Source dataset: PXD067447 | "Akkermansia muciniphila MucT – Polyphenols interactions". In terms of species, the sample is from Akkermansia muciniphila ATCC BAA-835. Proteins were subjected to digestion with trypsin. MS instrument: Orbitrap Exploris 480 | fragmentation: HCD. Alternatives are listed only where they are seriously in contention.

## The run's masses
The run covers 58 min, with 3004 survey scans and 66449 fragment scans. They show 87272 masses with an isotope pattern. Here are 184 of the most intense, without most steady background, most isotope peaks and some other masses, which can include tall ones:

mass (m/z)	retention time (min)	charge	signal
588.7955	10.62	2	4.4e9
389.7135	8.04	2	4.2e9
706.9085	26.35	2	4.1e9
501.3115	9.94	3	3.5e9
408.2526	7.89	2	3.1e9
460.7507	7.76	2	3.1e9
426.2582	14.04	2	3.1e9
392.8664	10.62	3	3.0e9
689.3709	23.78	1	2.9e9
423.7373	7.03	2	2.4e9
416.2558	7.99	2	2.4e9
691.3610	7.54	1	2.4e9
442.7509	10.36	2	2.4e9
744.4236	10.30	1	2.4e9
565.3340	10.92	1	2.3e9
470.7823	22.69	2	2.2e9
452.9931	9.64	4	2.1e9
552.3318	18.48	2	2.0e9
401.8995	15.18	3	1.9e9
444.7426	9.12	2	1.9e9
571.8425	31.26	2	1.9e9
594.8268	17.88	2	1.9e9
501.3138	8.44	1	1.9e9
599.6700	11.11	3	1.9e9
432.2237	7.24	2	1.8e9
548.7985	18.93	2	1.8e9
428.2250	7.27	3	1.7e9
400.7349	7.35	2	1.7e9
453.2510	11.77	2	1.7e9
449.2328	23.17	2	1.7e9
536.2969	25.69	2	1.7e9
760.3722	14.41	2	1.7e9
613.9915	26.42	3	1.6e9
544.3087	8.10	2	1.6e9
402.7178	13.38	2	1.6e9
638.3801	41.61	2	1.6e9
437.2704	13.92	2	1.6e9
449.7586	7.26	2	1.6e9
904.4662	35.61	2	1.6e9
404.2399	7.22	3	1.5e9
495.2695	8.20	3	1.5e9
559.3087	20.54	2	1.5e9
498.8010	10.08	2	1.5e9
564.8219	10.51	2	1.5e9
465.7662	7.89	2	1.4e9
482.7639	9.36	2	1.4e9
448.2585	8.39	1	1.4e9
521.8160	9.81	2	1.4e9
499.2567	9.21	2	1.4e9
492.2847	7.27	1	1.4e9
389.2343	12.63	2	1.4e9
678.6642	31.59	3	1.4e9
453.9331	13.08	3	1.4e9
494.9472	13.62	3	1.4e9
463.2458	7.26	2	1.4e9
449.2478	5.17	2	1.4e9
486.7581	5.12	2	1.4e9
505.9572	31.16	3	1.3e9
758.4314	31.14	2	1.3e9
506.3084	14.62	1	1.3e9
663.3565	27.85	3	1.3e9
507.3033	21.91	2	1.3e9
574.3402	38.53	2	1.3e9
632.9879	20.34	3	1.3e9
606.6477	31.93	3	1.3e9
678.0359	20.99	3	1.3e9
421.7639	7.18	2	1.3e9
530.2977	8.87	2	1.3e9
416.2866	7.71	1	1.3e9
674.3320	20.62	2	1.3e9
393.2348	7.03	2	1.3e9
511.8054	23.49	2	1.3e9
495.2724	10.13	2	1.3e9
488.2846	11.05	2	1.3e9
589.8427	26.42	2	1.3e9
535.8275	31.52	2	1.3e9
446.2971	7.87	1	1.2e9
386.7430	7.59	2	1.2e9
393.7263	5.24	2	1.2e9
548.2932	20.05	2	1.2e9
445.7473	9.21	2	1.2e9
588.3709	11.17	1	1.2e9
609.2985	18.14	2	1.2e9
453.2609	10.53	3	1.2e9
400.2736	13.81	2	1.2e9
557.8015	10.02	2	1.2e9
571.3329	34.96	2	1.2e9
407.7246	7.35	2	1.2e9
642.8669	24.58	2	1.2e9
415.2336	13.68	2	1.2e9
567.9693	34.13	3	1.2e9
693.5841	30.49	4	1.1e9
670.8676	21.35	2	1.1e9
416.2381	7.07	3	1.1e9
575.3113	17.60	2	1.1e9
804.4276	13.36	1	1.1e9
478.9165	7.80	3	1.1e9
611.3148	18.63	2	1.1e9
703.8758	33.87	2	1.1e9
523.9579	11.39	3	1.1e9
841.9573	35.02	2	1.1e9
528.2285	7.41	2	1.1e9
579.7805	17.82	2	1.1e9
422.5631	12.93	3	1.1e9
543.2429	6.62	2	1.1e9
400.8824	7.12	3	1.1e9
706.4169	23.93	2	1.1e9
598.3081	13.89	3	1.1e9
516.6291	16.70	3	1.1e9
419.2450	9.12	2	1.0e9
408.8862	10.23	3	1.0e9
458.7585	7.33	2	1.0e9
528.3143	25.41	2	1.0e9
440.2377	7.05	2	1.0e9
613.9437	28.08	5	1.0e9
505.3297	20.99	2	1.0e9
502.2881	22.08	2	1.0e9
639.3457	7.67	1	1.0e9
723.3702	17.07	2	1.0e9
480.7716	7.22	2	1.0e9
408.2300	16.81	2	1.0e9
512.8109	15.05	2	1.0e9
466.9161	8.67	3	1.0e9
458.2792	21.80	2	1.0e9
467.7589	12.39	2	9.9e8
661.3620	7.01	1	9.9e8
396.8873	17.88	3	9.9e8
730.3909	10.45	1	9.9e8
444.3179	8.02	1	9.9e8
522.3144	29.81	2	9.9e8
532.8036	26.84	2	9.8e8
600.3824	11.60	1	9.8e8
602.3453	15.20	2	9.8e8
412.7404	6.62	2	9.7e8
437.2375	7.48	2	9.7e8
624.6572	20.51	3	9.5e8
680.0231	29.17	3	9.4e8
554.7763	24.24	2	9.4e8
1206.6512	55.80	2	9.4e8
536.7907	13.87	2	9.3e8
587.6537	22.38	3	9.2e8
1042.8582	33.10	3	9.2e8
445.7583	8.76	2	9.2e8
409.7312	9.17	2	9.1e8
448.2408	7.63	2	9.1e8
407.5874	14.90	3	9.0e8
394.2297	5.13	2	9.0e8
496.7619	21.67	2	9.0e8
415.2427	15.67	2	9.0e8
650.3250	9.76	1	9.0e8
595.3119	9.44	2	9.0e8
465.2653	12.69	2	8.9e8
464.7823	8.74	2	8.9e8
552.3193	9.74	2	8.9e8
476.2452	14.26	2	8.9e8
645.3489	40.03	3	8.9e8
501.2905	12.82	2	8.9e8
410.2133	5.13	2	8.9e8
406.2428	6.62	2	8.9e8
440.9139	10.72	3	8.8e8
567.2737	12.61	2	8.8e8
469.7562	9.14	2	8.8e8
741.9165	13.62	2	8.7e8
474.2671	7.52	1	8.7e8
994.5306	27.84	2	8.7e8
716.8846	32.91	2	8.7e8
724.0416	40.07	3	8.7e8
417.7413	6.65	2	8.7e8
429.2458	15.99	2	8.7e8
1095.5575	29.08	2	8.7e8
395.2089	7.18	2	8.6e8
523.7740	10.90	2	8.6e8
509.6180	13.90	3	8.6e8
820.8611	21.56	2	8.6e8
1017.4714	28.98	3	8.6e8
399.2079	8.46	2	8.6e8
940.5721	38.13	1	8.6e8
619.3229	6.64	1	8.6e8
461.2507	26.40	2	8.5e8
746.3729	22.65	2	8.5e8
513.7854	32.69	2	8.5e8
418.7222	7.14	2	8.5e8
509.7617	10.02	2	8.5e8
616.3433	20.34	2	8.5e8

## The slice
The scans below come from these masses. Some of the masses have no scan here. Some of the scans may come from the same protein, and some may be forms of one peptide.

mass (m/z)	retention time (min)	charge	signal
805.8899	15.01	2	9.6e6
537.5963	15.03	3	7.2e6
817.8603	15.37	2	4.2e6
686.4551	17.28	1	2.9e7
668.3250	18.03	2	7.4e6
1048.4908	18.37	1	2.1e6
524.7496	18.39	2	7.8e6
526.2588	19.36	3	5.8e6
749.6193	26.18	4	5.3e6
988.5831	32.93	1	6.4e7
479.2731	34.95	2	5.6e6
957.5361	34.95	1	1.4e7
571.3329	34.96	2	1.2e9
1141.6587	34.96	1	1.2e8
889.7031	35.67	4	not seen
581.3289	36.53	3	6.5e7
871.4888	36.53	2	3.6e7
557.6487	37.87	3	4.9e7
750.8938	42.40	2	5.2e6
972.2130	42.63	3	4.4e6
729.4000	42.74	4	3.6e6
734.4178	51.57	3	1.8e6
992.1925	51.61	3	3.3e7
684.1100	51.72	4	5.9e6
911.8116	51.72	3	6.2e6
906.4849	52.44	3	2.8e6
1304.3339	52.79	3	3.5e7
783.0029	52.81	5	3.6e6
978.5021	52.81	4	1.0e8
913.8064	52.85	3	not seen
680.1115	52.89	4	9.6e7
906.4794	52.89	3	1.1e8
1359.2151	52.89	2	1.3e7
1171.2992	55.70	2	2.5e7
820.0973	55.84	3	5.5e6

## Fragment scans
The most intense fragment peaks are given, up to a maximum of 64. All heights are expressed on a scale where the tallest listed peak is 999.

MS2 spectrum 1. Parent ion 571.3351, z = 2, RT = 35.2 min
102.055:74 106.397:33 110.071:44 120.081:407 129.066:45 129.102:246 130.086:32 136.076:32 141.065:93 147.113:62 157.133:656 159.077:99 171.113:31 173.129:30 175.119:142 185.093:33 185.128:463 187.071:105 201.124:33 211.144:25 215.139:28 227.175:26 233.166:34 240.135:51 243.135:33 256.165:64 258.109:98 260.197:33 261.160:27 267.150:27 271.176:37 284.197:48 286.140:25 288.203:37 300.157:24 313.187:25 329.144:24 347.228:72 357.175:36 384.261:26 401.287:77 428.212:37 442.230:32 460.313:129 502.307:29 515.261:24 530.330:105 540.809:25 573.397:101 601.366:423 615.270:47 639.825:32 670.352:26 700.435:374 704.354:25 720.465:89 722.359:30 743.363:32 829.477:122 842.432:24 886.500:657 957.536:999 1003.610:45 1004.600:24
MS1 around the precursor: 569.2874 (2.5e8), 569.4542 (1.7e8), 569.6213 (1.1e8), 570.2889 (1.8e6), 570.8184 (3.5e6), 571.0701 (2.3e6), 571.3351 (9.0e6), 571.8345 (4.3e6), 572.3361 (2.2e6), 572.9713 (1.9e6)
Fragment assignments: 957.54 -> y9, 886.50 -> y8, 157.13 -> a2, 185.13 -> b2, 601.37 -> y5, 700.44 -> y6, 175.12 -> y1, 829.48 -> y7, 187.07 -> int GE, 530.33 -> y4, 159.08 -> int GE-CO, 258.11 -> int AGE, 401.29 -> y3, 102.06 -> immonium E, 256.17 -> b3, 129.07 -> int AG, 271.18 -> y2-NH3, 288.20 -> y2, 357.18 -> int AGEV, 243.14 -> int EL, 442.23 -> b5, 171.11 -> int VA, 215.14 -> int EL-CO, 227.18 -> int LI, 384.26 -> y3-NH3, 313.19 -> b4, 286.14 -> int GEV, 300.16 -> int EVA
Call: ALAGEVAELIR - 0.99

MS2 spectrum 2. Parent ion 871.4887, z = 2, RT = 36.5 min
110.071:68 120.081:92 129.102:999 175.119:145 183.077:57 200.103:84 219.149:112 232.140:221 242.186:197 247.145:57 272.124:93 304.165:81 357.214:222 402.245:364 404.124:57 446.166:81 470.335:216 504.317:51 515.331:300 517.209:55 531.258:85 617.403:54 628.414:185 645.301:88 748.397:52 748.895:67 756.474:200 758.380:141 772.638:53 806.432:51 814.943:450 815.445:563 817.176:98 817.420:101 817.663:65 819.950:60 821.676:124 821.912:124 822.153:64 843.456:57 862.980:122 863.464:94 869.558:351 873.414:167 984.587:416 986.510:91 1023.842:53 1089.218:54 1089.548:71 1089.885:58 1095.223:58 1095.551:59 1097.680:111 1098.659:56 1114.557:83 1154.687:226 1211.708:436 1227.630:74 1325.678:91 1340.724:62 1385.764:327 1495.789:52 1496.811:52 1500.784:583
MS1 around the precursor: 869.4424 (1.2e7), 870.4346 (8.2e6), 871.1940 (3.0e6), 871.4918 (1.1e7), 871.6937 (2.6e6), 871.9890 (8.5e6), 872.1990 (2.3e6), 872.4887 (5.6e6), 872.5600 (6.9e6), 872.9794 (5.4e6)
Fragment assignments: 1500.78 -> y14, 815.45 -> y15^2 13C, 814.94 -> y15^2, 1211.71 -> y12, 984.59 -> y9, 402.25 -> y4, 869.56 -> y8, 1385.76 -> y13, 515.33 -> y5, 1154.69 -> y11, 357.21 -> b3, 232.14 -> y2, 756.47 -> y7, 242.19 -> b2, 628.41 -> y6, 873.41 -> b8, 175.12 -> y1, 758.38 -> b7, 862.98 -> prec-NH3^2, 645.30 -> b6, 531.26 -> b4, 1114.56 -> b10, 1227.63 -> b11, 1340.72 -> b12, 404.12 -> int DC[+71.0371]GG, 806.43 -> y15-NH3^2
Call: IKDC[+71.0371]GGIDLQILGIGR - 0.90

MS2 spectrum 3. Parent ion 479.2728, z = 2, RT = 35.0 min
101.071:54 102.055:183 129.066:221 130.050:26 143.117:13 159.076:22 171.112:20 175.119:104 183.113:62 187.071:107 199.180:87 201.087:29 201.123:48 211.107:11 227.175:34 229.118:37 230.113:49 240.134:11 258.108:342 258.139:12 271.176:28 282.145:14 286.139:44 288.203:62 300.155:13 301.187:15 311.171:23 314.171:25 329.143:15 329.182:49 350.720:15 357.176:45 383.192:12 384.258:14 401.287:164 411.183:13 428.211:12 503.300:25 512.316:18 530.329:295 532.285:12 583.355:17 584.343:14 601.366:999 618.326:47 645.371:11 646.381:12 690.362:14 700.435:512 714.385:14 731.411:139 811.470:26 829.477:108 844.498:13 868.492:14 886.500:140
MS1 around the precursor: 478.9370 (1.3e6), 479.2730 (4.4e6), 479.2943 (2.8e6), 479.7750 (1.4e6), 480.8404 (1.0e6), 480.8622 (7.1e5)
Relative to scan 1, this peptide measures about 184.12 Da lighter. The two peak together, so the shorter may have broken off the longer in the ion source. Recurring here: that scan's y1, y2, y3, y4, y5, y6, y7 and y8. Moved by the same mass: scan 1's b4 to 129.07 (b2 here), b5 to 258.11 (b3 here).
Fragment assignments: 601.37 -> y5, 700.44 -> y6, 258.11 -> b3, 530.33 -> y4, 129.07 -> b2, 102.06 -> immonium E, 401.29 -> y3, 886.50 -> y8, 829.48 -> y7, 187.07 -> int GE, 175.12 -> y1, 199.18 -> int LI-CO, 288.20 -> y2, 101.07 -> a2, 329.18 -> a4, 230.11 -> a3, 201.12 -> int EV-CO, 357.18 -> b4, 286.14 -> int GEV, 229.12 -> int EV, 227.18 -> int LI, 201.09 -> int AE, 271.18 -> y2-NH3, 811.47 -> y7-H2O, 314.17 -> int AEL, 159.08 -> int GE-CO, 171.11 -> int VA, 512.32 -> y4-H2O, 583.36 -> y5-H2O, 301.19 -> y5^2, 350.72 -> y6^2, 868.49 -> y8-H2O, 282.15 -> int EVA-H2O, 584.34 -> y5-NH3, 384.26 -> y3-NH3, 300.16 -> int EVA, 143.12 -> int VA-CO, 428.21 -> b5, 211.11 -> int EV-H2O
Call: AGEVAELIR - 0.99

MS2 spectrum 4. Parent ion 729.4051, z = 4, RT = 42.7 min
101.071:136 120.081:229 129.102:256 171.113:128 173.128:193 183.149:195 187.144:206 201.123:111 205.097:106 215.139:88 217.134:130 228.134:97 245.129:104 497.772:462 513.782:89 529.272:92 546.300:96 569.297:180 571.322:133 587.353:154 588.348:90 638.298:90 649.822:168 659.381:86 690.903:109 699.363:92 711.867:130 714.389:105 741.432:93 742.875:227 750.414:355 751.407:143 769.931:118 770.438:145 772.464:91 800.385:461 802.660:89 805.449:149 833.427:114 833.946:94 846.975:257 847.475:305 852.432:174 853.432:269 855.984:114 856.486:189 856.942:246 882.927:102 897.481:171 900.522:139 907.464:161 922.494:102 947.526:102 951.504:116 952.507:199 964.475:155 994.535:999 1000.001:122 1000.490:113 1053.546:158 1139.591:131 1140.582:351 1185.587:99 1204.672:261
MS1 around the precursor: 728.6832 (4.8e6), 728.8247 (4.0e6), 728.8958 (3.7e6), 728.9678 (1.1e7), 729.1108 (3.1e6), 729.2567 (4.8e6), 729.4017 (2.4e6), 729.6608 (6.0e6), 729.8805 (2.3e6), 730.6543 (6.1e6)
Fragment assignments: 994.54 -> y8, 497.77 -> y8^2, 750.41 -> y6, 847.48 -> b18-NH3^2, 1204.67 -> y10, 846.98 -> b18-H2O^2, 120.08 -> immonium F, 856.49 -> b18^2 13C, 897.48 -> y7, 587.35 -> y5, 805.45 -> b17^2, 770.44 -> b16^2 13C, 769.93 -> b16^2, 855.98 -> b18^2, 690.90 -> b14^2, 714.39 -> b7, 741.43 -> b15^2, 529.27 -> b5, 513.78 -> b10^2
Call: TRAAEGKNVVLGLATGATPLPFYAELVR - 0.90
Apparently also in the isolation window: SSASLLQLLATQAR (2+, m/z 729.92): 546.30 -> y5, 659.38 -> y6, 772.46 -> y7, 900.52 -> y8

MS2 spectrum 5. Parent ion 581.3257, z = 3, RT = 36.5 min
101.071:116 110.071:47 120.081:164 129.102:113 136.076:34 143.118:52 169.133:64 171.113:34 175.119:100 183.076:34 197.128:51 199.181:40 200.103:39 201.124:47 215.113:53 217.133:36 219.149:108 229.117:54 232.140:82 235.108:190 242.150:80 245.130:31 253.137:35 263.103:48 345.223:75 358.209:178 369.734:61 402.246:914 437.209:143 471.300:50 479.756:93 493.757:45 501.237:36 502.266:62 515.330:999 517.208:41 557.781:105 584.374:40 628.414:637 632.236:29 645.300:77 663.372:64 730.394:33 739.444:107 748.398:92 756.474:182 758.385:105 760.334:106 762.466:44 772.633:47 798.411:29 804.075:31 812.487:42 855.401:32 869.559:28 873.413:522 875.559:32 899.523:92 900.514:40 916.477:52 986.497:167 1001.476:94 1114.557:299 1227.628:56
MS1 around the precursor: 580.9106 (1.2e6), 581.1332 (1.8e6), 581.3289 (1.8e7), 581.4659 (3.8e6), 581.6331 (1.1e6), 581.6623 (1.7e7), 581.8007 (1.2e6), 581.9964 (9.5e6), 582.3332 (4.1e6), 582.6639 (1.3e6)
Same neutral mass as scan 2, in a different charge state and at about the same time. Shared peaks include that scan's b11, y1, y2, y4, y5, y6, y7 and y8.
Fragment assignments: 515.33 -> y5, 402.25 -> y4, 628.41 -> y6, 873.41 -> b8, 1114.56 -> b10, 756.47 -> y7, 986.50 -> b9, 437.21 -> b8^2, 101.07 -> immonium Q, 739.44 -> y7-NH3, 557.78 -> b10^2, 758.39 -> b7, 175.12 -> y1, 232.14 -> y2, 242.15 -> int LQ, 645.30 -> b6, 345.22 -> y3, 1227.63 -> b11, 229.12 -> int ID, 215.11 -> y2-NH3, 143.12 -> int GI-CO, 201.12 -> int ID-CO, 493.76 -> b9^2, 171.11 -> int GI, 730.39 -> a7, 855.40 -> b8-H2O, 869.56 -> y8
Call: IKDC[+71.0371]GGIDLQILGIGR - 0.70; or none of these - 0.30

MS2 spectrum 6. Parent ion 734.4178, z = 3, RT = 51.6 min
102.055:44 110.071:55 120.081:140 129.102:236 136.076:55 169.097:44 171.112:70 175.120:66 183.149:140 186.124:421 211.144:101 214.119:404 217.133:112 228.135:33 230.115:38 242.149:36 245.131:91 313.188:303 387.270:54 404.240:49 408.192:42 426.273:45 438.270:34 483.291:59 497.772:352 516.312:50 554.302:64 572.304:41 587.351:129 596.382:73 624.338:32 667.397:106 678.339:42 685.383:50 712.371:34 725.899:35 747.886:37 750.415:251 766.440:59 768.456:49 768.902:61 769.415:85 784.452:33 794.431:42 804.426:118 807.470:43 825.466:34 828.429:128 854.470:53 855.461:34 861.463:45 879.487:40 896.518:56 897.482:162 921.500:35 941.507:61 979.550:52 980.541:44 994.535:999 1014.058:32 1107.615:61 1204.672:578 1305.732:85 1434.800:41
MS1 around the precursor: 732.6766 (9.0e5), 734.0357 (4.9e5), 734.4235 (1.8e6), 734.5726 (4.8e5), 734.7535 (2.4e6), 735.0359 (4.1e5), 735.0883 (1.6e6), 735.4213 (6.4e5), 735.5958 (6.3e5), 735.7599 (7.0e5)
Against scan 4, the neutral mass is about 713.36 Da lighter. The peaks in common include that scan's y5, y6, y7, y8, y8^2 and y10.
Fragment assignments: 994.54 -> y8, 1204.67 -> y10, 186.12 -> a2, 214.12 -> b2, 497.77 -> y8^2, 313.19 -> b3, 750.42 -> y6, 897.48 -> y7, 183.15 -> int PL-CO, 120.08 -> immonium F, 587.35 -> y5, 217.13 -> int PF-CO, 211.14 -> int PL, 245.13 -> int PF, 1305.73 -> y11, 596.38 -> b6, 171.11 -> int LG, 175.12 -> y1, 1107.62 -> y9, 483.29 -> b5, 896.52 -> b10, 136.08 -> immonium Y, 387.27 -> y3, 979.55 -> b11-H2O, 516.31 -> y4, 768.46 -> b8, 426.27 -> b4, 980.54 -> b11-NH3, 102.06 -> immonium E, 807.47 -> b9-H2O, 794.43 -> y15-H2O^2, 408.19 -> int PFY, 1434.80 -> b15-NH3, 879.49 -> b10-NH3, 230.12 -> int ATG, 242.15 -> int GLA
Call: NVVLGLATGATPLPFYAELVR - 0.99

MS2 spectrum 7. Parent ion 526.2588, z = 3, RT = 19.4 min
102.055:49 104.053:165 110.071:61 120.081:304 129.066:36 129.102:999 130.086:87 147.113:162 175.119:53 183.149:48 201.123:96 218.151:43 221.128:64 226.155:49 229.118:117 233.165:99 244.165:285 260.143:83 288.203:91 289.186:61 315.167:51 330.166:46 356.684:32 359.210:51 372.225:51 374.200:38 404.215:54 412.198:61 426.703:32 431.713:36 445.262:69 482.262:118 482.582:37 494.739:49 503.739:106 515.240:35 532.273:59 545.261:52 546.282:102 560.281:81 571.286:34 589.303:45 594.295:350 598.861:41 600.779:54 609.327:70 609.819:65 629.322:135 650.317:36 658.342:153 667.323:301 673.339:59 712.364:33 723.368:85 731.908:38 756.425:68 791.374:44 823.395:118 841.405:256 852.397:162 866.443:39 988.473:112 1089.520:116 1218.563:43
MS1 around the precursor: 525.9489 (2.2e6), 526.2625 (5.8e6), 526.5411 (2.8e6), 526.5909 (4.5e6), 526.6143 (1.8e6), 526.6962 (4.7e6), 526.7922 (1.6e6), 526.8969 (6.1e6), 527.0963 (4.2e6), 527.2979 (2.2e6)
Fragment assignments: 129.10 -> y1-H2O, 120.08 -> immonium F, 841.41 -> y8, 104.05 -> immonium M, 147.11 -> y1, 629.32 -> y6, 823.40 -> y8-H2O, 1089.52 -> y10, 988.47 -> y9, 201.12 -> y2-NH3, 130.09 -> y1-NH3, 723.37 -> y13^2, 260.14 -> b2, 289.19 -> y3, 412.20 -> y8-H2O^2, 532.27 -> y5, 600.78 -> y11-H2O^2, 404.22 -> y4, 545.26 -> y10^2, 315.17 -> y6^2, 359.21 -> b3, 102.06 -> immonium E, 494.74 -> y9^2, 330.17 -> int VET, 589.30 -> b5, 1218.56 -> y11, 218.15 -> y2, 482.58 -> y13^3, 650.32 -> y12-H2O^2, 515.24 -> y5-NH3, 571.29 -> b5-H2O, 712.36 -> y7, 356.68 -> y7^2
Call: MKVETFET[-18.0106]PQDAAK - 0.85; or none of these - 0.15

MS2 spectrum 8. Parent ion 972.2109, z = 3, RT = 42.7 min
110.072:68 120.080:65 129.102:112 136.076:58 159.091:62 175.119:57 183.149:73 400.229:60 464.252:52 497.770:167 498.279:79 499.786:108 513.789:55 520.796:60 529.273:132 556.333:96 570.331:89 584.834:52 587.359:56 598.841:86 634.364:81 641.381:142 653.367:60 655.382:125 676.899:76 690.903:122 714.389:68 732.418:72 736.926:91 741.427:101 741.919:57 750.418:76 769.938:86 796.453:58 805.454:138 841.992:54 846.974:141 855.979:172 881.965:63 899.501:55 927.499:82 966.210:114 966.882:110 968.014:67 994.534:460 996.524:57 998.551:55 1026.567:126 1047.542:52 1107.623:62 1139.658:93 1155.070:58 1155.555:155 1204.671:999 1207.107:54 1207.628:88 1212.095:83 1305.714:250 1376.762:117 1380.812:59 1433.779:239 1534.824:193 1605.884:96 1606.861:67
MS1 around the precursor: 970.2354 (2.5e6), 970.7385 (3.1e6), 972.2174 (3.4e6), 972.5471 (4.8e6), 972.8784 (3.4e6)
The same neutral mass as scan 4, at another charge and at about the same time. The peaks in common include scan 4's b16^2, b17^2, b18^2, y5, y6, y8, y8^2 and y10.
Fragment assignments: 1204.67 -> y10, 994.53 -> y8, 1305.71 -> y11, 1433.78 -> y13, 1534.82 -> y14, 855.98 -> b18^2, 497.77 -> y8^2, 846.97 -> b18-H2O^2, 805.45 -> b17^2, 529.27 -> b5, 1026.57 -> b10, 655.38 -> b13^2, 690.90 -> b14^2, 1376.76 -> y12, 966.21 -> prec-H2O^3, 741.43 -> b15^2, 1605.88 -> y15, 1139.66 -> b11, 570.33 -> b11^2, 598.84 -> b12^2, 769.94 -> b16^2, 927.50 -> b9, 750.42 -> y6, 714.39 -> b7, 120.08 -> immonium F, 1107.62 -> y9, 400.23 -> b4, 653.37 -> y11^2, 1380.81 -> b14, 136.08 -> immonium Y, 796.45 -> b17-H2O^2, 175.12 -> y1, 587.36 -> y5, 513.79 -> b10^2, 899.50 -> a9, 464.25 -> b9^2
Call: TRAAEGKNVVLGLATGATPLPFYAELVR - 0.99

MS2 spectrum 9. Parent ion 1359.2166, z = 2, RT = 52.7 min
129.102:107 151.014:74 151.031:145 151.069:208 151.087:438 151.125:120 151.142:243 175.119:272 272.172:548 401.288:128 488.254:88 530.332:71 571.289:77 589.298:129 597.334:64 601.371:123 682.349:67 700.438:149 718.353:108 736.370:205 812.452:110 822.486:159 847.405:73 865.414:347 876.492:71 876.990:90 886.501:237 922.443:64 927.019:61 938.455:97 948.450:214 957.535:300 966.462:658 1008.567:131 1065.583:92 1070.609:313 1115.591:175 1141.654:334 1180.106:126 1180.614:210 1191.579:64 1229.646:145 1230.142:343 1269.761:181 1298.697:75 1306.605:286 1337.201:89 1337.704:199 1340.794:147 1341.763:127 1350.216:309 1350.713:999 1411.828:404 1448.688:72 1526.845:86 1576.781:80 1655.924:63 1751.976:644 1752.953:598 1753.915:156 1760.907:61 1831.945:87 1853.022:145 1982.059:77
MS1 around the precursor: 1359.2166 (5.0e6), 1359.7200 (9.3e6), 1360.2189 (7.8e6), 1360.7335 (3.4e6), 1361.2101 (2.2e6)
Against scan 1, this peptide measures about 1575.76 Da heavier. Shared peaks include that scan's y1, y3, y4, y5, y6, y8 and y9. Moved by the same mass: that scan's b2 to 1760.91 (b16 here), b3 to 1831.95 (b17 here).
Fragment assignments: 1350.71 -> prec-NH3^2, 966.46 -> b8, 1751.98 -> y17, 1411.83 -> y14, 865.41 -> b7, 1230.14 -> y23^2 13C, 1141.65 -> y11, 1070.61 -> y10, 1350.22 -> prec-H2O^2, 957.54 -> y9, 1306.61 -> b11, 175.12 -> y1, 886.50 -> y8, 948.45 -> b8-H2O, 1180.61 -> y22^2 13C, 736.37 -> b6, 1269.76 -> y12, 1115.59 -> y21^2, 700.44 -> y6, 1340.79 -> y13, 1229.65 -> y23^2, 1853.02 -> y18, 589.30 -> b5, 401.29 -> y3, 1180.11 -> y22^2, 601.37 -> y5, 812.45 -> y7-NH3, 718.35 -> b6-H2O, 876.99 -> y17^2 13C, 488.25 -> b4, 1831.95 -> b17, 1526.85 -> y15, 1576.78 -> b14, 571.29 -> b5-H2O, 1982.06 -> y19, 847.41 -> b7-H2O, 1448.69 -> b13, 876.49 -> y17^2, 530.33 -> y4, 1191.58 -> b10, 927.02 -> y18^2, 1760.91 -> b16
Call: MKVETFETPQDAAKALAGEVAELIR - 0.99

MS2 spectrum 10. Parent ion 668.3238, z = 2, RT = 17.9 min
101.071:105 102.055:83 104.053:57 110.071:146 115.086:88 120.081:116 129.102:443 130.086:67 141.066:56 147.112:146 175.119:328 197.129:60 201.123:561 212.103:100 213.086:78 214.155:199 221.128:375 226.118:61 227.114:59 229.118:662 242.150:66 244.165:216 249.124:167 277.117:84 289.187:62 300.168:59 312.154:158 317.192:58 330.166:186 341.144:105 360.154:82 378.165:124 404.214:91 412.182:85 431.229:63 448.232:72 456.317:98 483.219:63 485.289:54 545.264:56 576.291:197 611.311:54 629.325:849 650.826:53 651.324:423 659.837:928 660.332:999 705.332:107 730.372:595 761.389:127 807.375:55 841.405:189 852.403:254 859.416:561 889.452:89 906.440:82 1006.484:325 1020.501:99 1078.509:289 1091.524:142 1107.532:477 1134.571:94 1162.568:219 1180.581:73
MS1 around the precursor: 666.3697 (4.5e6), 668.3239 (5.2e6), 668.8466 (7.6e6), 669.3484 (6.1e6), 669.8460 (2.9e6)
Relative to scan 7, the neutral mass is about 241.12 Da lighter. The peaks in common include that scan's y1, y3, y4 and y6.
Fragment assignments: 629.33 -> y6, 229.12 -> b2, 730.37 -> y7, 859.42 -> y8, 201.12 -> a2, 1107.53 -> y10, 129.10 -> y1-H2O, 1006.48 -> y9, 841.41 -> y8-H2O, 330.17 -> b3, 312.15 -> b3-H2O, 147.11 -> y1, 378.17 -> int ETF, 120.08 -> immonium F, 341.14 -> int PQD, 101.07 -> immonium Q, 404.21 -> y4, 412.18 -> int PQDA, 102.06 -> immonium E, 360.15 -> int ETF-H2O, 130.09 -> y1-NH3, 483.22 -> int PQDAA, 289.19 -> y3, 545.26 -> y10-H2O^2, 611.31 -> y6-H2O
Call: VETFETPQDAAK - 0.99

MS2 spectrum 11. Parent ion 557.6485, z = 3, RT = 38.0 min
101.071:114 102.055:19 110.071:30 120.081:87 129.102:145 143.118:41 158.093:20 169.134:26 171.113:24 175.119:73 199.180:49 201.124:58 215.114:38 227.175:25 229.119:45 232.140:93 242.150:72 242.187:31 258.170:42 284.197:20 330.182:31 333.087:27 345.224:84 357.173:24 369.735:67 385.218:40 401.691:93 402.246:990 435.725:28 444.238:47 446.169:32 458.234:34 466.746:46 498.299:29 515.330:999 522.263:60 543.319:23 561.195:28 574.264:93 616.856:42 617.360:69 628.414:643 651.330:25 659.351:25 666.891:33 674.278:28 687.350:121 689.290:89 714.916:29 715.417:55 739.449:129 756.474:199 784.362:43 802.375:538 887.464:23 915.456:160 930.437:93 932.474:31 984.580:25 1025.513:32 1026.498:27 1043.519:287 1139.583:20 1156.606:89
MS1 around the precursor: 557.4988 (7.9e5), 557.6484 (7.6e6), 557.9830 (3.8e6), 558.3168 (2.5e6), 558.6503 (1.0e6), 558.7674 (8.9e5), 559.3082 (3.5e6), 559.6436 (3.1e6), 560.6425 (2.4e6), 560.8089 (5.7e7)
Relative to scan 2, the neutral mass is about 71.04 Da lighter. The peaks in common include scan 2's b2, y1, y2, y4, y5, y6, y7 and y9. Moved by the same mass: scan 2's b6 to 574.26, b7 to 687.35, b8 to 802.38, b10 to 1043.52, b11 to 1156.61.
Fragment assignments: 515.33 -> y5, 402.25 -> y4, 628.41 -> y6, 802.38 -> b8, 1043.52 -> b10, 756.47 -> y7, 915.46 -> b9, 739.45 -> y7-NH3, 687.35 -> b7, 101.07 -> immonium Q, 574.26 -> b6, 232.14 -> y2, 401.69 -> b8^2, 1156.61 -> b11, 345.22 -> y3, 175.12 -> y1, 242.15 -> int LQ, 522.26 -> b10^2, 201.12 -> int ID-CO, 199.18 -> int IL-CO, 229.12 -> int ID, 784.36 -> b8-H2O, 258.17 -> y5^2, 143.12 -> int GI-CO, 385.22 -> y4-NH3, 215.11 -> y2-NH3, 458.23 -> b9^2, 1025.51 -> b10-H2O, 242.19 -> b2, 498.30 -> y5-NH3, 333.09 -> int DCGG, 1026.50 -> b10-NH3, 659.35 -> a7, 227.18 -> int IL, 984.58 -> y9, 171.11 -> int GI, 887.46 -> a9, 1139.58 -> b11-NH3, 284.20 -> int ILG, 158.09 -> y1-NH3
Call: IKDCGGIDLQILGIGR - 0.90; or KIDCGGIDLQILGIGR - 0.10

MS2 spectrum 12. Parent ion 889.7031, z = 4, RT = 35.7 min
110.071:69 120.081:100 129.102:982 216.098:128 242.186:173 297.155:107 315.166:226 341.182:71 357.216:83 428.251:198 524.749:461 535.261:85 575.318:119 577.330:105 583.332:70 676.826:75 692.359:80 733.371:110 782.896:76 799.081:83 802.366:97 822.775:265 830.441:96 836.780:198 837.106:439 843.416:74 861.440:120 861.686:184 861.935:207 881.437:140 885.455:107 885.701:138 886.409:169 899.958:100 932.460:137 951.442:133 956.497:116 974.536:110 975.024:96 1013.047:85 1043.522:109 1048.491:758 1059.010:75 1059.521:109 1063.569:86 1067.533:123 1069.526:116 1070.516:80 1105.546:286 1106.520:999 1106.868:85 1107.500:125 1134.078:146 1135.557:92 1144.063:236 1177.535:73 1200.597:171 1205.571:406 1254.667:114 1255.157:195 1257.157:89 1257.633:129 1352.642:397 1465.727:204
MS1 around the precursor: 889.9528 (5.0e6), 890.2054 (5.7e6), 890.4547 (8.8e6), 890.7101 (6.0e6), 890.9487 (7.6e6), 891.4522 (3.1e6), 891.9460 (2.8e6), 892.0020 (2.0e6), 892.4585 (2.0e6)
Relative to scan 11, this peptide measures about 1884.86 Da heavier. Shared peaks include scan 11's b2, b8 and b10. Moved by the same mass, divided by the ion's charge: scan 11's y5^2 to 1200.60 (y23^2 here).
Fragment assignments: 1048.49 -> y10, 524.75 -> y10^2, 1105.55 -> y32^3, 1144.06 -> y22^2, 861.94 -> y33^4 13C2, 836.78 -> b24^3, 1255.16 -> b24^2 13C, 861.69 -> y33^4 13C, 242.19 -> b2, 1200.60 -> y23^2, 885.70 -> prec-NH3^4 13C, 951.44 -> y9, 861.44 -> y33^4, 1254.67 -> b24^2, 974.54 -> b19^2, 1059.52 -> y20^2 13C, 1043.52 -> b10, 885.46 -> prec-NH3^4, 577.33 -> y5, 120.08 -> immonium F, 802.37 -> b8, 1135.56 -> y22-NH3^2, 1257.16 -> y24^2, 357.22 -> b3, 692.36 -> y6, 1059.01 -> y20^2, 1177.54 -> y11, 110.07 -> immonium H
Call: IKDCGGIDLQILGIGRTGHIGFNEPGSDDTTVTR - 0.90

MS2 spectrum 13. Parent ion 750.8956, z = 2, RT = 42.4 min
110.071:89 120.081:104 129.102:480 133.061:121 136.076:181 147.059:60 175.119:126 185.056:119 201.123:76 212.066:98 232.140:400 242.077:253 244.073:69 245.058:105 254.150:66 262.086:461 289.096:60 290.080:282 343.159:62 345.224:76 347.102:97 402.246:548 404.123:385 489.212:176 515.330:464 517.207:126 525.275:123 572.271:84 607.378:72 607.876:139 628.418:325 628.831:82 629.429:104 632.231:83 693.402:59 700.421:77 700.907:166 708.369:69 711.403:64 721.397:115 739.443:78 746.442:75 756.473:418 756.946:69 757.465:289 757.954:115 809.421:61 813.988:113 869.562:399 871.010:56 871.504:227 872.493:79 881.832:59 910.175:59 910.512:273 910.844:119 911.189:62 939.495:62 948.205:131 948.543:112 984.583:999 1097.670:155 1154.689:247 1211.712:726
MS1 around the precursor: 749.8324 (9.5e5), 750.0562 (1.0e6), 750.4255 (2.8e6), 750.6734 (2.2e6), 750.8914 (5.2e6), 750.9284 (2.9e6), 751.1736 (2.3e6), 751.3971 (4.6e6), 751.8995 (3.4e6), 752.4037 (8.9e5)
Compared with scan 2, the neutral mass is about 241.19 Da lighter. The peaks in common include that scan's y4, y5, y6, y7, y8, y9, y11 and y12. Shifted by that mass: that scan's b6 to 404.12 (b4 here), b8 to 632.23 (b6 here).
Fragment assignments: 984.58 -> y9, 1211.71 -> y12, 402.25 -> y4, 515.33 -> y5, 262.09 -> a2, 756.47 -> y7, 232.14 -> y2, 869.56 -> y8, 404.12 -> b4, 628.42 -> y6, 290.08 -> b2, 1154.69 -> y11, 489.21 -> a5, 1097.67 -> y10, 175.12 -> y1, 517.21 -> b5, 347.10 -> b3, 632.23 -> b6, 739.44 -> y7-NH3, 345.22 -> y3, 343.16 -> int GGID, 289.10 -> int C[+71.0371]GG
Call: DC[+71.0371]GGIDLQILGIGR - 0.75; or none of these - 0.25

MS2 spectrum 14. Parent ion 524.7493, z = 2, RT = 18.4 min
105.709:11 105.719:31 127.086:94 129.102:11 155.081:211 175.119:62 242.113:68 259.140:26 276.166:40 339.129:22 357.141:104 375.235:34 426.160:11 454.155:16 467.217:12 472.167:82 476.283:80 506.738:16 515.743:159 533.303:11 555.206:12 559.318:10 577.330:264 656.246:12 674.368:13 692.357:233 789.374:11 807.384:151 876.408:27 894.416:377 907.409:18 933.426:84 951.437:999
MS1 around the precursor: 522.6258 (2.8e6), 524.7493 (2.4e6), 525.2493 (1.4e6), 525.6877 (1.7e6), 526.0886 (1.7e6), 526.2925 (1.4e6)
Compared with scan 12, the neutral mass is about 2507.30 Da lighter. Recurring here: scan 12's y5, y6 and y9.
Fragment assignments: 951.44 -> y9, 894.42 -> y8, 577.33 -> y5, 692.36 -> y6, 155.08 -> b2, 515.74 -> prec-H2O^2, 807.38 -> y7, 357.14 -> b4, 127.09 -> a2, 933.43 -> y9-H2O, 472.17 -> b5, 476.28 -> y4, 242.11 -> b3, 175.12 -> y1, 276.17 -> y2, 375.24 -> y3, 876.41 -> y8-H2O, 259.14 -> y2-NH3, 339.13 -> b4-H2O, 454.16 -> b5-H2O, 555.21 -> b6-H2O, 656.25 -> b7-H2O, 467.22 -> y9-H2O^2, 789.37 -> y7-H2O, 559.32 -> y5-H2O
Call: PGSDDTTVTR - 0.99

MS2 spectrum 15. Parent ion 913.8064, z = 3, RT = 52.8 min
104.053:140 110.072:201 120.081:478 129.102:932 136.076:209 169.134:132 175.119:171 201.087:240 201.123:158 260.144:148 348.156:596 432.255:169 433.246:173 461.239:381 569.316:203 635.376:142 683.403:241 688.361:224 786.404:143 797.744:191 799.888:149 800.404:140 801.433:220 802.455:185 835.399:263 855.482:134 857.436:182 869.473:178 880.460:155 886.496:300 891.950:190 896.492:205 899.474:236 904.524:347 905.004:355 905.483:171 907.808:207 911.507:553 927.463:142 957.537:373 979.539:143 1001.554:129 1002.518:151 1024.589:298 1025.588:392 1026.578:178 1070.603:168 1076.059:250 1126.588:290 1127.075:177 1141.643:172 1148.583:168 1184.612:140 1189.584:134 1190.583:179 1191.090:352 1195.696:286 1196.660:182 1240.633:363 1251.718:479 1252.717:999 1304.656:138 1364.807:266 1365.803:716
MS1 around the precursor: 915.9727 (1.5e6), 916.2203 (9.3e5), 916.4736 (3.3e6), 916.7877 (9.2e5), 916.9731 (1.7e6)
Fragment assignments: 1252.72 -> y12-NH3, 1251.72 -> y12-H2O, 120.08 -> immonium F, 957.54 -> y9, 1240.63 -> y23^2, 1191.09 -> y22^2, 886.50 -> y8, 1126.59 -> y21^2, 835.40 -> b15^2, 1076.06 -> y20^2, 683.40 -> y6-NH3, 907.81 -> prec-H2O^3, 891.95 -> b16^2, 869.47 -> y8-NH3, 1141.64 -> y11, 175.12 -> y1, 1070.60 -> y10, 1002.52 -> y19^2, 799.89 -> b14^2, 260.14 -> b2, 635.38 -> y12^2, 927.46 -> b17^2, 104.05 -> immonium M
Call: MKVETFETPQDAAKALAGEVAELIR, carrying a sodium ion in place of a proton (+21.982 Da) at an undetermined site - 0.40; or none of these - 0.60

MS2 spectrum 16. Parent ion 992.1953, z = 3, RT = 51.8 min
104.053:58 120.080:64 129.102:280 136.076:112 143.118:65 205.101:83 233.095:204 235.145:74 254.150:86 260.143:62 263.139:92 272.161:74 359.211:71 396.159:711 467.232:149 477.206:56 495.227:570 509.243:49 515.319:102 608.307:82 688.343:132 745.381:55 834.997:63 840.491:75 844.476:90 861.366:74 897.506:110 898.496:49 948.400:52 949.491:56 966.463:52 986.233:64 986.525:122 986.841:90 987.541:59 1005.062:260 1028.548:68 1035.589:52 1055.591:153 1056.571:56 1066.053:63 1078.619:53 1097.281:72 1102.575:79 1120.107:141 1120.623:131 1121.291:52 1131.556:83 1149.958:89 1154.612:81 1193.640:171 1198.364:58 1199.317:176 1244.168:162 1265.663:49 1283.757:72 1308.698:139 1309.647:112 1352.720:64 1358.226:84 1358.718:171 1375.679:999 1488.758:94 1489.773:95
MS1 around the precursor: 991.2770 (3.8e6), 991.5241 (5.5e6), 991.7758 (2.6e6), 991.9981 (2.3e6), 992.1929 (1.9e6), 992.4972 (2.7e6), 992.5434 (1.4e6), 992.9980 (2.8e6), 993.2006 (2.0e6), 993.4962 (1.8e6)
Compared with scan 9, this peptide measures about 257.15 Da heavier. Recurring here: scan 9's b8. Shifted by that mass, divided by the ion's charge: scan 9's y17^2 to 1005.06 (y19^2 here), y18^2 to 1055.59 (y20^2 here), y21^2 to 1244.17 (y23^2 here), y22^2 to 1308.70 (y24^2 here), y23^2 to 1358.23 (y25^2 here).
Fragment assignments: 1005.06 -> y19^2, 1193.64 -> y22^2, 1358.72 -> y25^2 13C, 1244.17 -> y23^2, 1055.59 -> y20^2, 1120.11 -> y21^2, 1308.70 -> y24^2, 986.53 -> prec-NH3^3, 1358.23 -> y25^2, 840.49 -> y7-H2O, 359.21 -> b3, 120.08 -> immonium F, 835.00 -> y16^2, 260.14 -> b2, 104.05 -> immonium M, 966.46 -> b8
Call: MKVETFETPQDAAKALAGEVAELIRTR - 0.90
Apparently also in the isolation window: TMYVIPFCMGPLDSPLAK (2+, m/z 991.99): 233.10 -> b2, 396.16 -> b3, 495.23 -> b4, 515.32 -> y5, 897.51 -> y9, 1028.55 -> y10, 1131.56 -> y11, 1375.68 -> y13, 1488.76 -> y14

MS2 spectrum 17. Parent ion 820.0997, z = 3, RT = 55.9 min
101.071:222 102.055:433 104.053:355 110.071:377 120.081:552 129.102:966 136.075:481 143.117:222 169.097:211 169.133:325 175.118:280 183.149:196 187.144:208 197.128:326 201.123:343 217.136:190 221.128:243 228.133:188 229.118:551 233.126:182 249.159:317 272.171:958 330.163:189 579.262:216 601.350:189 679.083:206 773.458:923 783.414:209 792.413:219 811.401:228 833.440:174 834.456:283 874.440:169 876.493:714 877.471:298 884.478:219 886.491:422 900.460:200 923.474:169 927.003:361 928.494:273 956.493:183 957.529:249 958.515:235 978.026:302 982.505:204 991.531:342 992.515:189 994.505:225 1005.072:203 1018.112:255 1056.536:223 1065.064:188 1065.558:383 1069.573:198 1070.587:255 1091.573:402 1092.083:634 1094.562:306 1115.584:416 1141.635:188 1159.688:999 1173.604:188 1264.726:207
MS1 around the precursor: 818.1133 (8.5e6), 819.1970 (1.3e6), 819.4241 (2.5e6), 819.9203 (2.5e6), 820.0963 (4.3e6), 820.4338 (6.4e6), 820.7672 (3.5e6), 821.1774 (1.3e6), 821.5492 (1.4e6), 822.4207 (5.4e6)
Relative to scan 9, this peptide measures about 259.14 Da lighter. Recurring here: that scan's y1, y8, y9, y11, y17^2, y18^2 and y21^2. Moved by the same mass: scan 9's b4 to 229.12 (b2 here), b5 to 330.16 (b3 here).
Fragment assignments: 876.49 -> y17^2, 120.08 -> immonium F, 229.12 -> b2, 102.06 -> immonium E, 886.49 -> y8, 1115.58 -> y21^2, 1065.56 -> y20^2 13C, 927.00 -> y18^2, 201.12 -> a2, 991.53 -> y19^2, 175.12 -> y1, 957.53 -> y9, 1056.54 -> y20-NH3^2, 101.07 -> immonium Q, 330.16 -> b3, 1065.06 -> y20^2, 1141.64 -> y11
Call: VETFETPQDAAKALAGEVAELIR - 0.90

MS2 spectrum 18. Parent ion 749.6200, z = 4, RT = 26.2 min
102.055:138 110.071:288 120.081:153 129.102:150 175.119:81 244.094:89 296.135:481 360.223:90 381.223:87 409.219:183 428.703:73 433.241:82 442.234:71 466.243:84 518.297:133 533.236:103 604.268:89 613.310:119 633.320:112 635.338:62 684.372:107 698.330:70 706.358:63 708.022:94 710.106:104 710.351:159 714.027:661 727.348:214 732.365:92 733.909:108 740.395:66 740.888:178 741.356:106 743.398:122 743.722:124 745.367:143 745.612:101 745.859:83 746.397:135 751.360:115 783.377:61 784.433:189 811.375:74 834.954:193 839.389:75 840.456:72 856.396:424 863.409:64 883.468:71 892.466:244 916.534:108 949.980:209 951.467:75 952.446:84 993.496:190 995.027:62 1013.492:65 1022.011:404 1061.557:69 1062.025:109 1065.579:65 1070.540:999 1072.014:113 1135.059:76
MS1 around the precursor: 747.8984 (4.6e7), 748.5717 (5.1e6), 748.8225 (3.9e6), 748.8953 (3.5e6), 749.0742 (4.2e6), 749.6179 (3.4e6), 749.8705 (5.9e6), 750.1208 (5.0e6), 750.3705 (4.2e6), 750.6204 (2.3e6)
Fragment assignments: 1070.54 -> y19^2, 714.03 -> y19^3, 296.14 -> b3, 856.40 -> b8, 1022.01 -> y18^2, 110.07 -> immonium H, 892.47 -> y15^2, 727.35 -> b7, 949.98 -> y16^2, 834.95 -> y14^2, 993.50 -> y17^2, 784.43 -> y13^2, 409.22 -> b4, 710.35 -> y25^4 13C, 120.08 -> immonium F, 745.37 -> prec-NH3^4, 102.06 -> immonium E, 746.40 -> y6, 518.30 -> y4, 613.31 -> b6, 633.32 -> y5, 1062.03 -> y19-NH3^2, 733.91 -> y12^2, 684.37 -> y11^2, 710.11 -> y25^4, 745.61 -> prec-NH3^4 13C, 244.09 -> int NE, 381.22 -> a4, 466.24 -> b5, 745.86 -> prec-NH3^4 13C2, 175.12 -> y1, 1135.06 -> y20^2, 428.70 -> b8^2, 442.23 -> y7^2, 883.47 -> y7, 1013.49 -> y18-NH3^2
Call: TGHIGFNEPGSDDTTVTRQVHLDELTR - 0.99

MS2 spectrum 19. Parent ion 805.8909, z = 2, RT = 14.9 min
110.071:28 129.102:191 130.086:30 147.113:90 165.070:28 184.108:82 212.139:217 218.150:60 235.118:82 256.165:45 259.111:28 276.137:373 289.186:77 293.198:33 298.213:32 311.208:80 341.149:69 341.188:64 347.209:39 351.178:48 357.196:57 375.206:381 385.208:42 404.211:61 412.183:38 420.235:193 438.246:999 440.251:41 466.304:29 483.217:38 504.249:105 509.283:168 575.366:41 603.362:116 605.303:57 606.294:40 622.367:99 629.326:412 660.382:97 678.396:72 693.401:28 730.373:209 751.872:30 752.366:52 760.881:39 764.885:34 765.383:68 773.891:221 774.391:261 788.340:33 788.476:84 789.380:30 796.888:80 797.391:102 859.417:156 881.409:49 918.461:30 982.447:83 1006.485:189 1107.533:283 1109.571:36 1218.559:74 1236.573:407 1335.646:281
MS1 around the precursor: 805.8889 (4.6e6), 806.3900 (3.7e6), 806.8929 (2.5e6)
Against scan 7, this peptide measures about 34.01 Da heavier. Recurring here: scan 7's y1, y2, y3, y4 and y6.
Fragment assignments: 629.33 -> y6, 1236.57 -> y11, 375.21 -> b3, 276.14 -> b2, 1107.53 -> y10, 1335.65 -> y12, 774.39 -> prec-CH4SO^2 13C, 773.89 -> prec-CH4SO^2, 212.14 -> b2-CH4SO, 730.37 -> y7, 129.10 -> y1-H2O, 1006.49 -> y9, 859.42 -> y8, 504.25 -> b4, 797.39 -> prec-H2O^2 13C, 147.11 -> y1, 982.45 -> b8, 796.89 -> prec-H2O^2, 311.21 -> b3-CH4SO, 289.19 -> y3, 1218.56 -> y11-H2O, 404.21 -> y4, 218.15 -> y2, 605.30 -> b5, 357.20 -> b3-H2O, 752.37 -> b6, 881.41 -> b7, 440.25 -> b4-CH4SO, 347.21 -> a3, 412.18 -> int PQDA, 483.22 -> b8-NH3^2, 918.46 -> b8-CH4SO, 130.09 -> y1-NH3, 259.11 -> b2-NH3
Call: M[+15.9949]KVETFETPQDAAK - 0.99

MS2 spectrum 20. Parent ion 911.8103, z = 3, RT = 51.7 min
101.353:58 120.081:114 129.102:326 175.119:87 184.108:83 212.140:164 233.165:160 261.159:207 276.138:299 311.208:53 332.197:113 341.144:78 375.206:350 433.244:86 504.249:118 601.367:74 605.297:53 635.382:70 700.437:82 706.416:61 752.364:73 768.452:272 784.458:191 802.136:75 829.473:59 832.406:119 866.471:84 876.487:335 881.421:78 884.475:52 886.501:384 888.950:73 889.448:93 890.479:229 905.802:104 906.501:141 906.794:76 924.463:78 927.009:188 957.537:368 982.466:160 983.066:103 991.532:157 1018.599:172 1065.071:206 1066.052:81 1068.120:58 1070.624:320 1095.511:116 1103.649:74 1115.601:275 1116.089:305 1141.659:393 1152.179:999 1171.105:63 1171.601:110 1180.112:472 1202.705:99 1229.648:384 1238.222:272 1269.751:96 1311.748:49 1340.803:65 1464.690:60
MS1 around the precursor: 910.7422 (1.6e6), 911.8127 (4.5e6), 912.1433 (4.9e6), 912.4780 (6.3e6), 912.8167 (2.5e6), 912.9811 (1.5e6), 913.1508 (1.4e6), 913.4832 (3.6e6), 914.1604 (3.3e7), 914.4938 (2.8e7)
Relative to scan 9, the neutral mass is about 15.99 Da heavier. Recurring here: that scan's y11, y12, y13, y17^2, y18^2, y21^2, y22^2 and y23^2. Moved by the same mass: scan 9's b4 to 504.25, b5 to 605.30, b6 to 752.36, b7 to 881.42, b8 to 982.47.
Fragment assignments: 1180.11 -> y22^2, 1141.66 -> y11, 1229.65 -> y23^2, 886.50 -> y8, 957.54 -> y9, 375.21 -> b3, 876.49 -> y17^2, 1070.62 -> y10, 276.14 -> b2, 1115.60 -> y21^2, 890.48 -> prec-CH4SO^3, 1065.07 -> y20^2, 927.01 -> y18^2, 212.14 -> b2-CH4SO, 982.47 -> b8, 991.53 -> y19^2, 832.41 -> b15^2, 504.25 -> b4, 120.08 -> immonium F, 1171.60 -> y22-NH3^2, 905.80 -> prec-H2O^3, 1269.75 -> y12, 889.45 -> b16^2 13C, 175.12 -> y1, 700.44 -> y6, 881.42 -> b7, 924.46 -> b17^2, 341.14 -> int PQD, 601.37 -> y5, 752.36 -> b6, 888.95 -> b16^2, 635.38 -> y12^2, 1340.80 -> y13, 1171.11 -> y22-H2O^2, 706.42 -> y14^2, 1464.69 -> b13, 829.47 -> y7, 605.30 -> b5, 311.21 -> b3-CH4SO
Call: M[+15.9949]KVETFETPQDAAKALAGEVAELIR - 0.99

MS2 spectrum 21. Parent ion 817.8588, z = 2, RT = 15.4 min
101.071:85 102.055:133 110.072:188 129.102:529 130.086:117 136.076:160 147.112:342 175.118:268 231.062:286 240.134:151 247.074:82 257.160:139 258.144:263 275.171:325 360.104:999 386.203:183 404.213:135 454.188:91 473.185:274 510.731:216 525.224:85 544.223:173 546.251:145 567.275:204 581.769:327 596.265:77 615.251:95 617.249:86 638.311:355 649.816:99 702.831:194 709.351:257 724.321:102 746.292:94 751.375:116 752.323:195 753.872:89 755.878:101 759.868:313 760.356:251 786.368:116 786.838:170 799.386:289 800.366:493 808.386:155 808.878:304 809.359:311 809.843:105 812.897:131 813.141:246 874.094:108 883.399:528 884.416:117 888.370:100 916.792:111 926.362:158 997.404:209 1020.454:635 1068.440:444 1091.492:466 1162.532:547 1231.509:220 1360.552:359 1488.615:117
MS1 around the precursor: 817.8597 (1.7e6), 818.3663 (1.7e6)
Fragment assignments: 360.10 -> b3, 1020.45 -> y8, 1162.53 -> y10, 129.10 -> y1-H2O, 883.40 -> y7, 1091.49 -> y9, 1068.44 -> b10, 1360.55 -> b12, 638.31 -> y5, 147.11 -> y1, 581.77 -> y10^2, 275.17 -> y2, 231.06 -> b2, 473.19 -> b4, 258.14 -> y2-NH3, 709.35 -> y6, 1231.51 -> b11, 510.73 -> y8^2, 997.40 -> b9, 567.28 -> y4, 752.32 -> b7, 702.83 -> y12^2, 110.07 -> immonium H, 386.20 -> y3-H2O, 544.22 -> b5, 136.08 -> immonium Y, 926.36 -> b8, 546.25 -> y9^2, 257.16 -> y2-H2O, 404.21 -> y3, 102.06 -> immonium E, 130.09 -> y1-NH3, 1488.62 -> b13, 724.32 -> a7, 454.19 -> int AAHC[+71.0371], 101.07 -> immonium Q
Call: DDEIAAHC[+71.0371]AAYEQK - 0.90

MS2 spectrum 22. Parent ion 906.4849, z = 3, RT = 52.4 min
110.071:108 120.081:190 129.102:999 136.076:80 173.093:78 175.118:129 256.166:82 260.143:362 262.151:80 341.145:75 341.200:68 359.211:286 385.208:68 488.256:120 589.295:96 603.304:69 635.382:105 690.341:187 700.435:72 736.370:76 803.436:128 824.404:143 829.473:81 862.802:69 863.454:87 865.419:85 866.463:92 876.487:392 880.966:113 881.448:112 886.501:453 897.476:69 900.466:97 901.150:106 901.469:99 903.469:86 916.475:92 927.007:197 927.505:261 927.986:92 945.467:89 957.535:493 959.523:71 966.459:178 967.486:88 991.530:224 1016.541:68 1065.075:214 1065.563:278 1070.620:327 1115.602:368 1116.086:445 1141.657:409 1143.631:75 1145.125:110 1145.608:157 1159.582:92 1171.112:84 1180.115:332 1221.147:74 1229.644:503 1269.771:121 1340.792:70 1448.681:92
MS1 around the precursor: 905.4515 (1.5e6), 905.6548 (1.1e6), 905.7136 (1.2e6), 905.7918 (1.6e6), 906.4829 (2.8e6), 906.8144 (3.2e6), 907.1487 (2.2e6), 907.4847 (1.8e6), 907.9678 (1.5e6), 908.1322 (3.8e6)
The same neutral mass as scan 9, in a different charge state and at about the same time. The peaks in common include scan 9's y11, y12, y13, y17^2, y18^2, y21^2, y22^2 and y23^2.
Fragment assignments: 1229.64 -> y23^2, 957.54 -> y9, 886.50 -> y8, 1141.66 -> y11, 876.49 -> y17^2, 1115.60 -> y21^2, 260.14 -> b2, 1180.12 -> y22^2, 1070.62 -> y10, 359.21 -> b3, 927.51 -> y18^2 13C, 991.53 -> y19^2, 1065.08 -> y20^2, 927.01 -> y18^2, 120.08 -> immonium F, 966.46 -> b8, 824.40 -> b15^2, 175.12 -> y1, 1269.77 -> y12, 488.26 -> b4, 880.97 -> b16^2, 635.38 -> y12^2, 900.47 -> prec-H2O^3, 589.30 -> b5, 916.48 -> b17^2, 1448.68 -> b13, 865.42 -> b7, 1171.11 -> y22-H2O^2, 256.17 -> int ALA, 829.47 -> y7, 736.37 -> b6, 341.15 -> int PQD, 1221.15 -> y23-NH3^2, 700.44 -> y6, 1340.79 -> y13, 862.80 -> y24^3, 341.20 -> b3-H2O
Call: MKVETFETPQDAAKALAGEVAELIR - 0.90

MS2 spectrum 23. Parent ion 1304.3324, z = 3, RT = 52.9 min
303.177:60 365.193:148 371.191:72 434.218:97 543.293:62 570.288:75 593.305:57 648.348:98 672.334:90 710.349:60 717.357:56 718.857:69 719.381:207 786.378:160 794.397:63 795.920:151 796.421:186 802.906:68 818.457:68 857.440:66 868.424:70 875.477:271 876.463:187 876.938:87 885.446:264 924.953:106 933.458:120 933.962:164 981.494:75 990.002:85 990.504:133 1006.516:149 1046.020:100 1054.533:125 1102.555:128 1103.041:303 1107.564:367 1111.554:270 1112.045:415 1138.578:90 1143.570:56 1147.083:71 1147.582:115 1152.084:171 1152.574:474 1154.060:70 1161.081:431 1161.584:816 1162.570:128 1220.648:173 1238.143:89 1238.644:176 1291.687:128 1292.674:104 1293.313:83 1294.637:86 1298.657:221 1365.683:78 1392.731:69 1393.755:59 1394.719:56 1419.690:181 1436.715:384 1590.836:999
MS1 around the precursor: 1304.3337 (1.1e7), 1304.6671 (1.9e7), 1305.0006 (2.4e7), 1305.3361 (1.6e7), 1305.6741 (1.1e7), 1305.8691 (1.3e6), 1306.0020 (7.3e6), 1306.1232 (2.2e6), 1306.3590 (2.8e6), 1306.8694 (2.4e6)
Fragment assignments: 1590.84 -> y16, 1161.58 -> b22^2 13C, 1152.57 -> b22-NH3^2, 1161.08 -> b22^2, 1436.72 -> b13, 1107.56 -> y11, 1103.04 -> b21-NH3^2, 875.48 -> y9, 1111.55 -> b21^2, 1298.66 -> prec-NH3^3, 719.38 -> y7, 796.42 -> y16^2 13C, 1419.69 -> b13-NH3, 1238.64 -> y25^2 13C, 1220.65 -> y12, 1152.08 -> b22-H2O^2, 933.96 -> b18^2 13C, 795.92 -> y16^2, 1006.52 -> y10, 365.19 -> b3, 990.50 -> b19^2 13C, 1291.69 -> y13, 1054.53 -> b20^2, 933.46 -> b18^2, 924.95 -> b18-NH3^2, 1046.02 -> b20-NH3^2, 648.35 -> y6, 434.22 -> y4, 1238.14 -> y25^2, 1294.64 -> b11, 990.00 -> b19^2, 1365.68 -> b12, 981.49 -> b19-NH3^2, 371.19 -> int PTTA, 1392.73 -> y14, 718.86 -> b13^2, 818.46 -> y8, 802.91 -> b15^2, 794.40 -> b15-NH3^2, 543.29 -> int PAFGGI, 303.18 -> y3, 710.35 -> b13-NH3^2, 593.31 -> b5
Call: QVHLDELTRSDAAPAFGGIENVPTTAITMGVATIMGAR - 0.98

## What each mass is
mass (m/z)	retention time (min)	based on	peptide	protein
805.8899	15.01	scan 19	M[+15.9949]KVETFETPQDAAK	nagB
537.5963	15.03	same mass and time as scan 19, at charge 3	M[+15.9949]KVETFETPQDAAK	nagB
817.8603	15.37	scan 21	DDEIAAHC[+71.0371]AAYEQK	nagB
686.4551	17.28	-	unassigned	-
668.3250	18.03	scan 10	VETFETPQDAAK	nagB
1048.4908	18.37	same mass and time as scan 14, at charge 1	PGSDDTTVTR	nagB
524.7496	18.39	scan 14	PGSDDTTVTR	nagB
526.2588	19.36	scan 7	MKVETFET[-18.0106]PQDAAK	nagB
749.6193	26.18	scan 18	TGHIGFNEPGSDDTTVTRQVHLDELTR	nagB
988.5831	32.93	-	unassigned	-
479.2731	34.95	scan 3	AGEVAELIR	nagB
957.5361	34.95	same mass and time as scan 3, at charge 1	AGEVAELIR	nagB
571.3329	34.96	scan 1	ALAGEVAELIR	nagB
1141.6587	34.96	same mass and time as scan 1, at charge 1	ALAGEVAELIR	nagB
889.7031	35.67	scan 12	IKDCGGIDLQILGIGRTGHIGFNEPGSDDTTVTR	nagB
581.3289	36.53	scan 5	IKDC[+71.0371]GGIDLQILGIGR (uncertain)	nagB, if the peptide is right
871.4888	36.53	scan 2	IKDC[+71.0371]GGIDLQILGIGR	nagB
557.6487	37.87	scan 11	IKDCGGIDLQILGIGR	nagB
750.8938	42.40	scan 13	DC[+71.0371]GGIDLQILGIGR (uncertain)	nagB, if the peptide is right
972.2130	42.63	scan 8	TRAAEGKNVVLGLATGATPLPFYAELVR	nagB
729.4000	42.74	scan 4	TRAAEGKNVVLGLATGATPLPFYAELVR	nagB
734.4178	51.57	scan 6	NVVLGLATGATPLPFYAELVR	nagB
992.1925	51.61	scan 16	MKVETFETPQDAAKALAGEVAELIRTR	nagB
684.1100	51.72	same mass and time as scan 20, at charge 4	M[+15.9949]KVETFETPQDAAKALAGEVAELIR	nagB
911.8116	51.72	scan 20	M[+15.9949]KVETFETPQDAAKALAGEVAELIR	nagB
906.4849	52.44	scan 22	MKVETFETPQDAAKALAGEVAELIR	nagB
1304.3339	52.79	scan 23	QVHLDELTRSDAAPAFGGIENVPTTAITMGVATIMGAR	nagB
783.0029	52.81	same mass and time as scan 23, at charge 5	QVHLDELTRSDAAPAFGGIENVPTTAITMGVATIMGAR	nagB
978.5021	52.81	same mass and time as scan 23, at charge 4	QVHLDELTRSDAAPAFGGIENVPTTAITMGVATIMGAR	nagB
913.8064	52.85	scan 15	MKVETFETPQDAAKALAGEVAELIR with a sodium ion in place of a proton (+21.982 Da) (unlocalised) (only a guess)	nagB, if the peptide is right
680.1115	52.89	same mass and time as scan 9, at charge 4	MKVETFETPQDAAKALAGEVAELIR	nagB
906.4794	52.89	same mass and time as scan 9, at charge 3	MKVETFETPQDAAKALAGEVAELIR	nagB
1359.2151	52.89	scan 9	MKVETFETPQDAAKALAGEVAELIR	nagB
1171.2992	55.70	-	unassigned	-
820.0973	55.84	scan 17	VETFETPQDAAKALAGEVAELIR	nagB

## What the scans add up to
- Scans 1, 2, 3, 4, 6, 7, 8, 9, 10, 11, 12, 14, 16, 17, 18, 19, 20, 21, 22 and 23: 15 peptides of Glucosamine-6-phosphate deaminase (nagB, B2UN29). These scans cover residues 57-109 and 168-253 of its 303 residues. Scans 5, 13 and 15 may belong here too.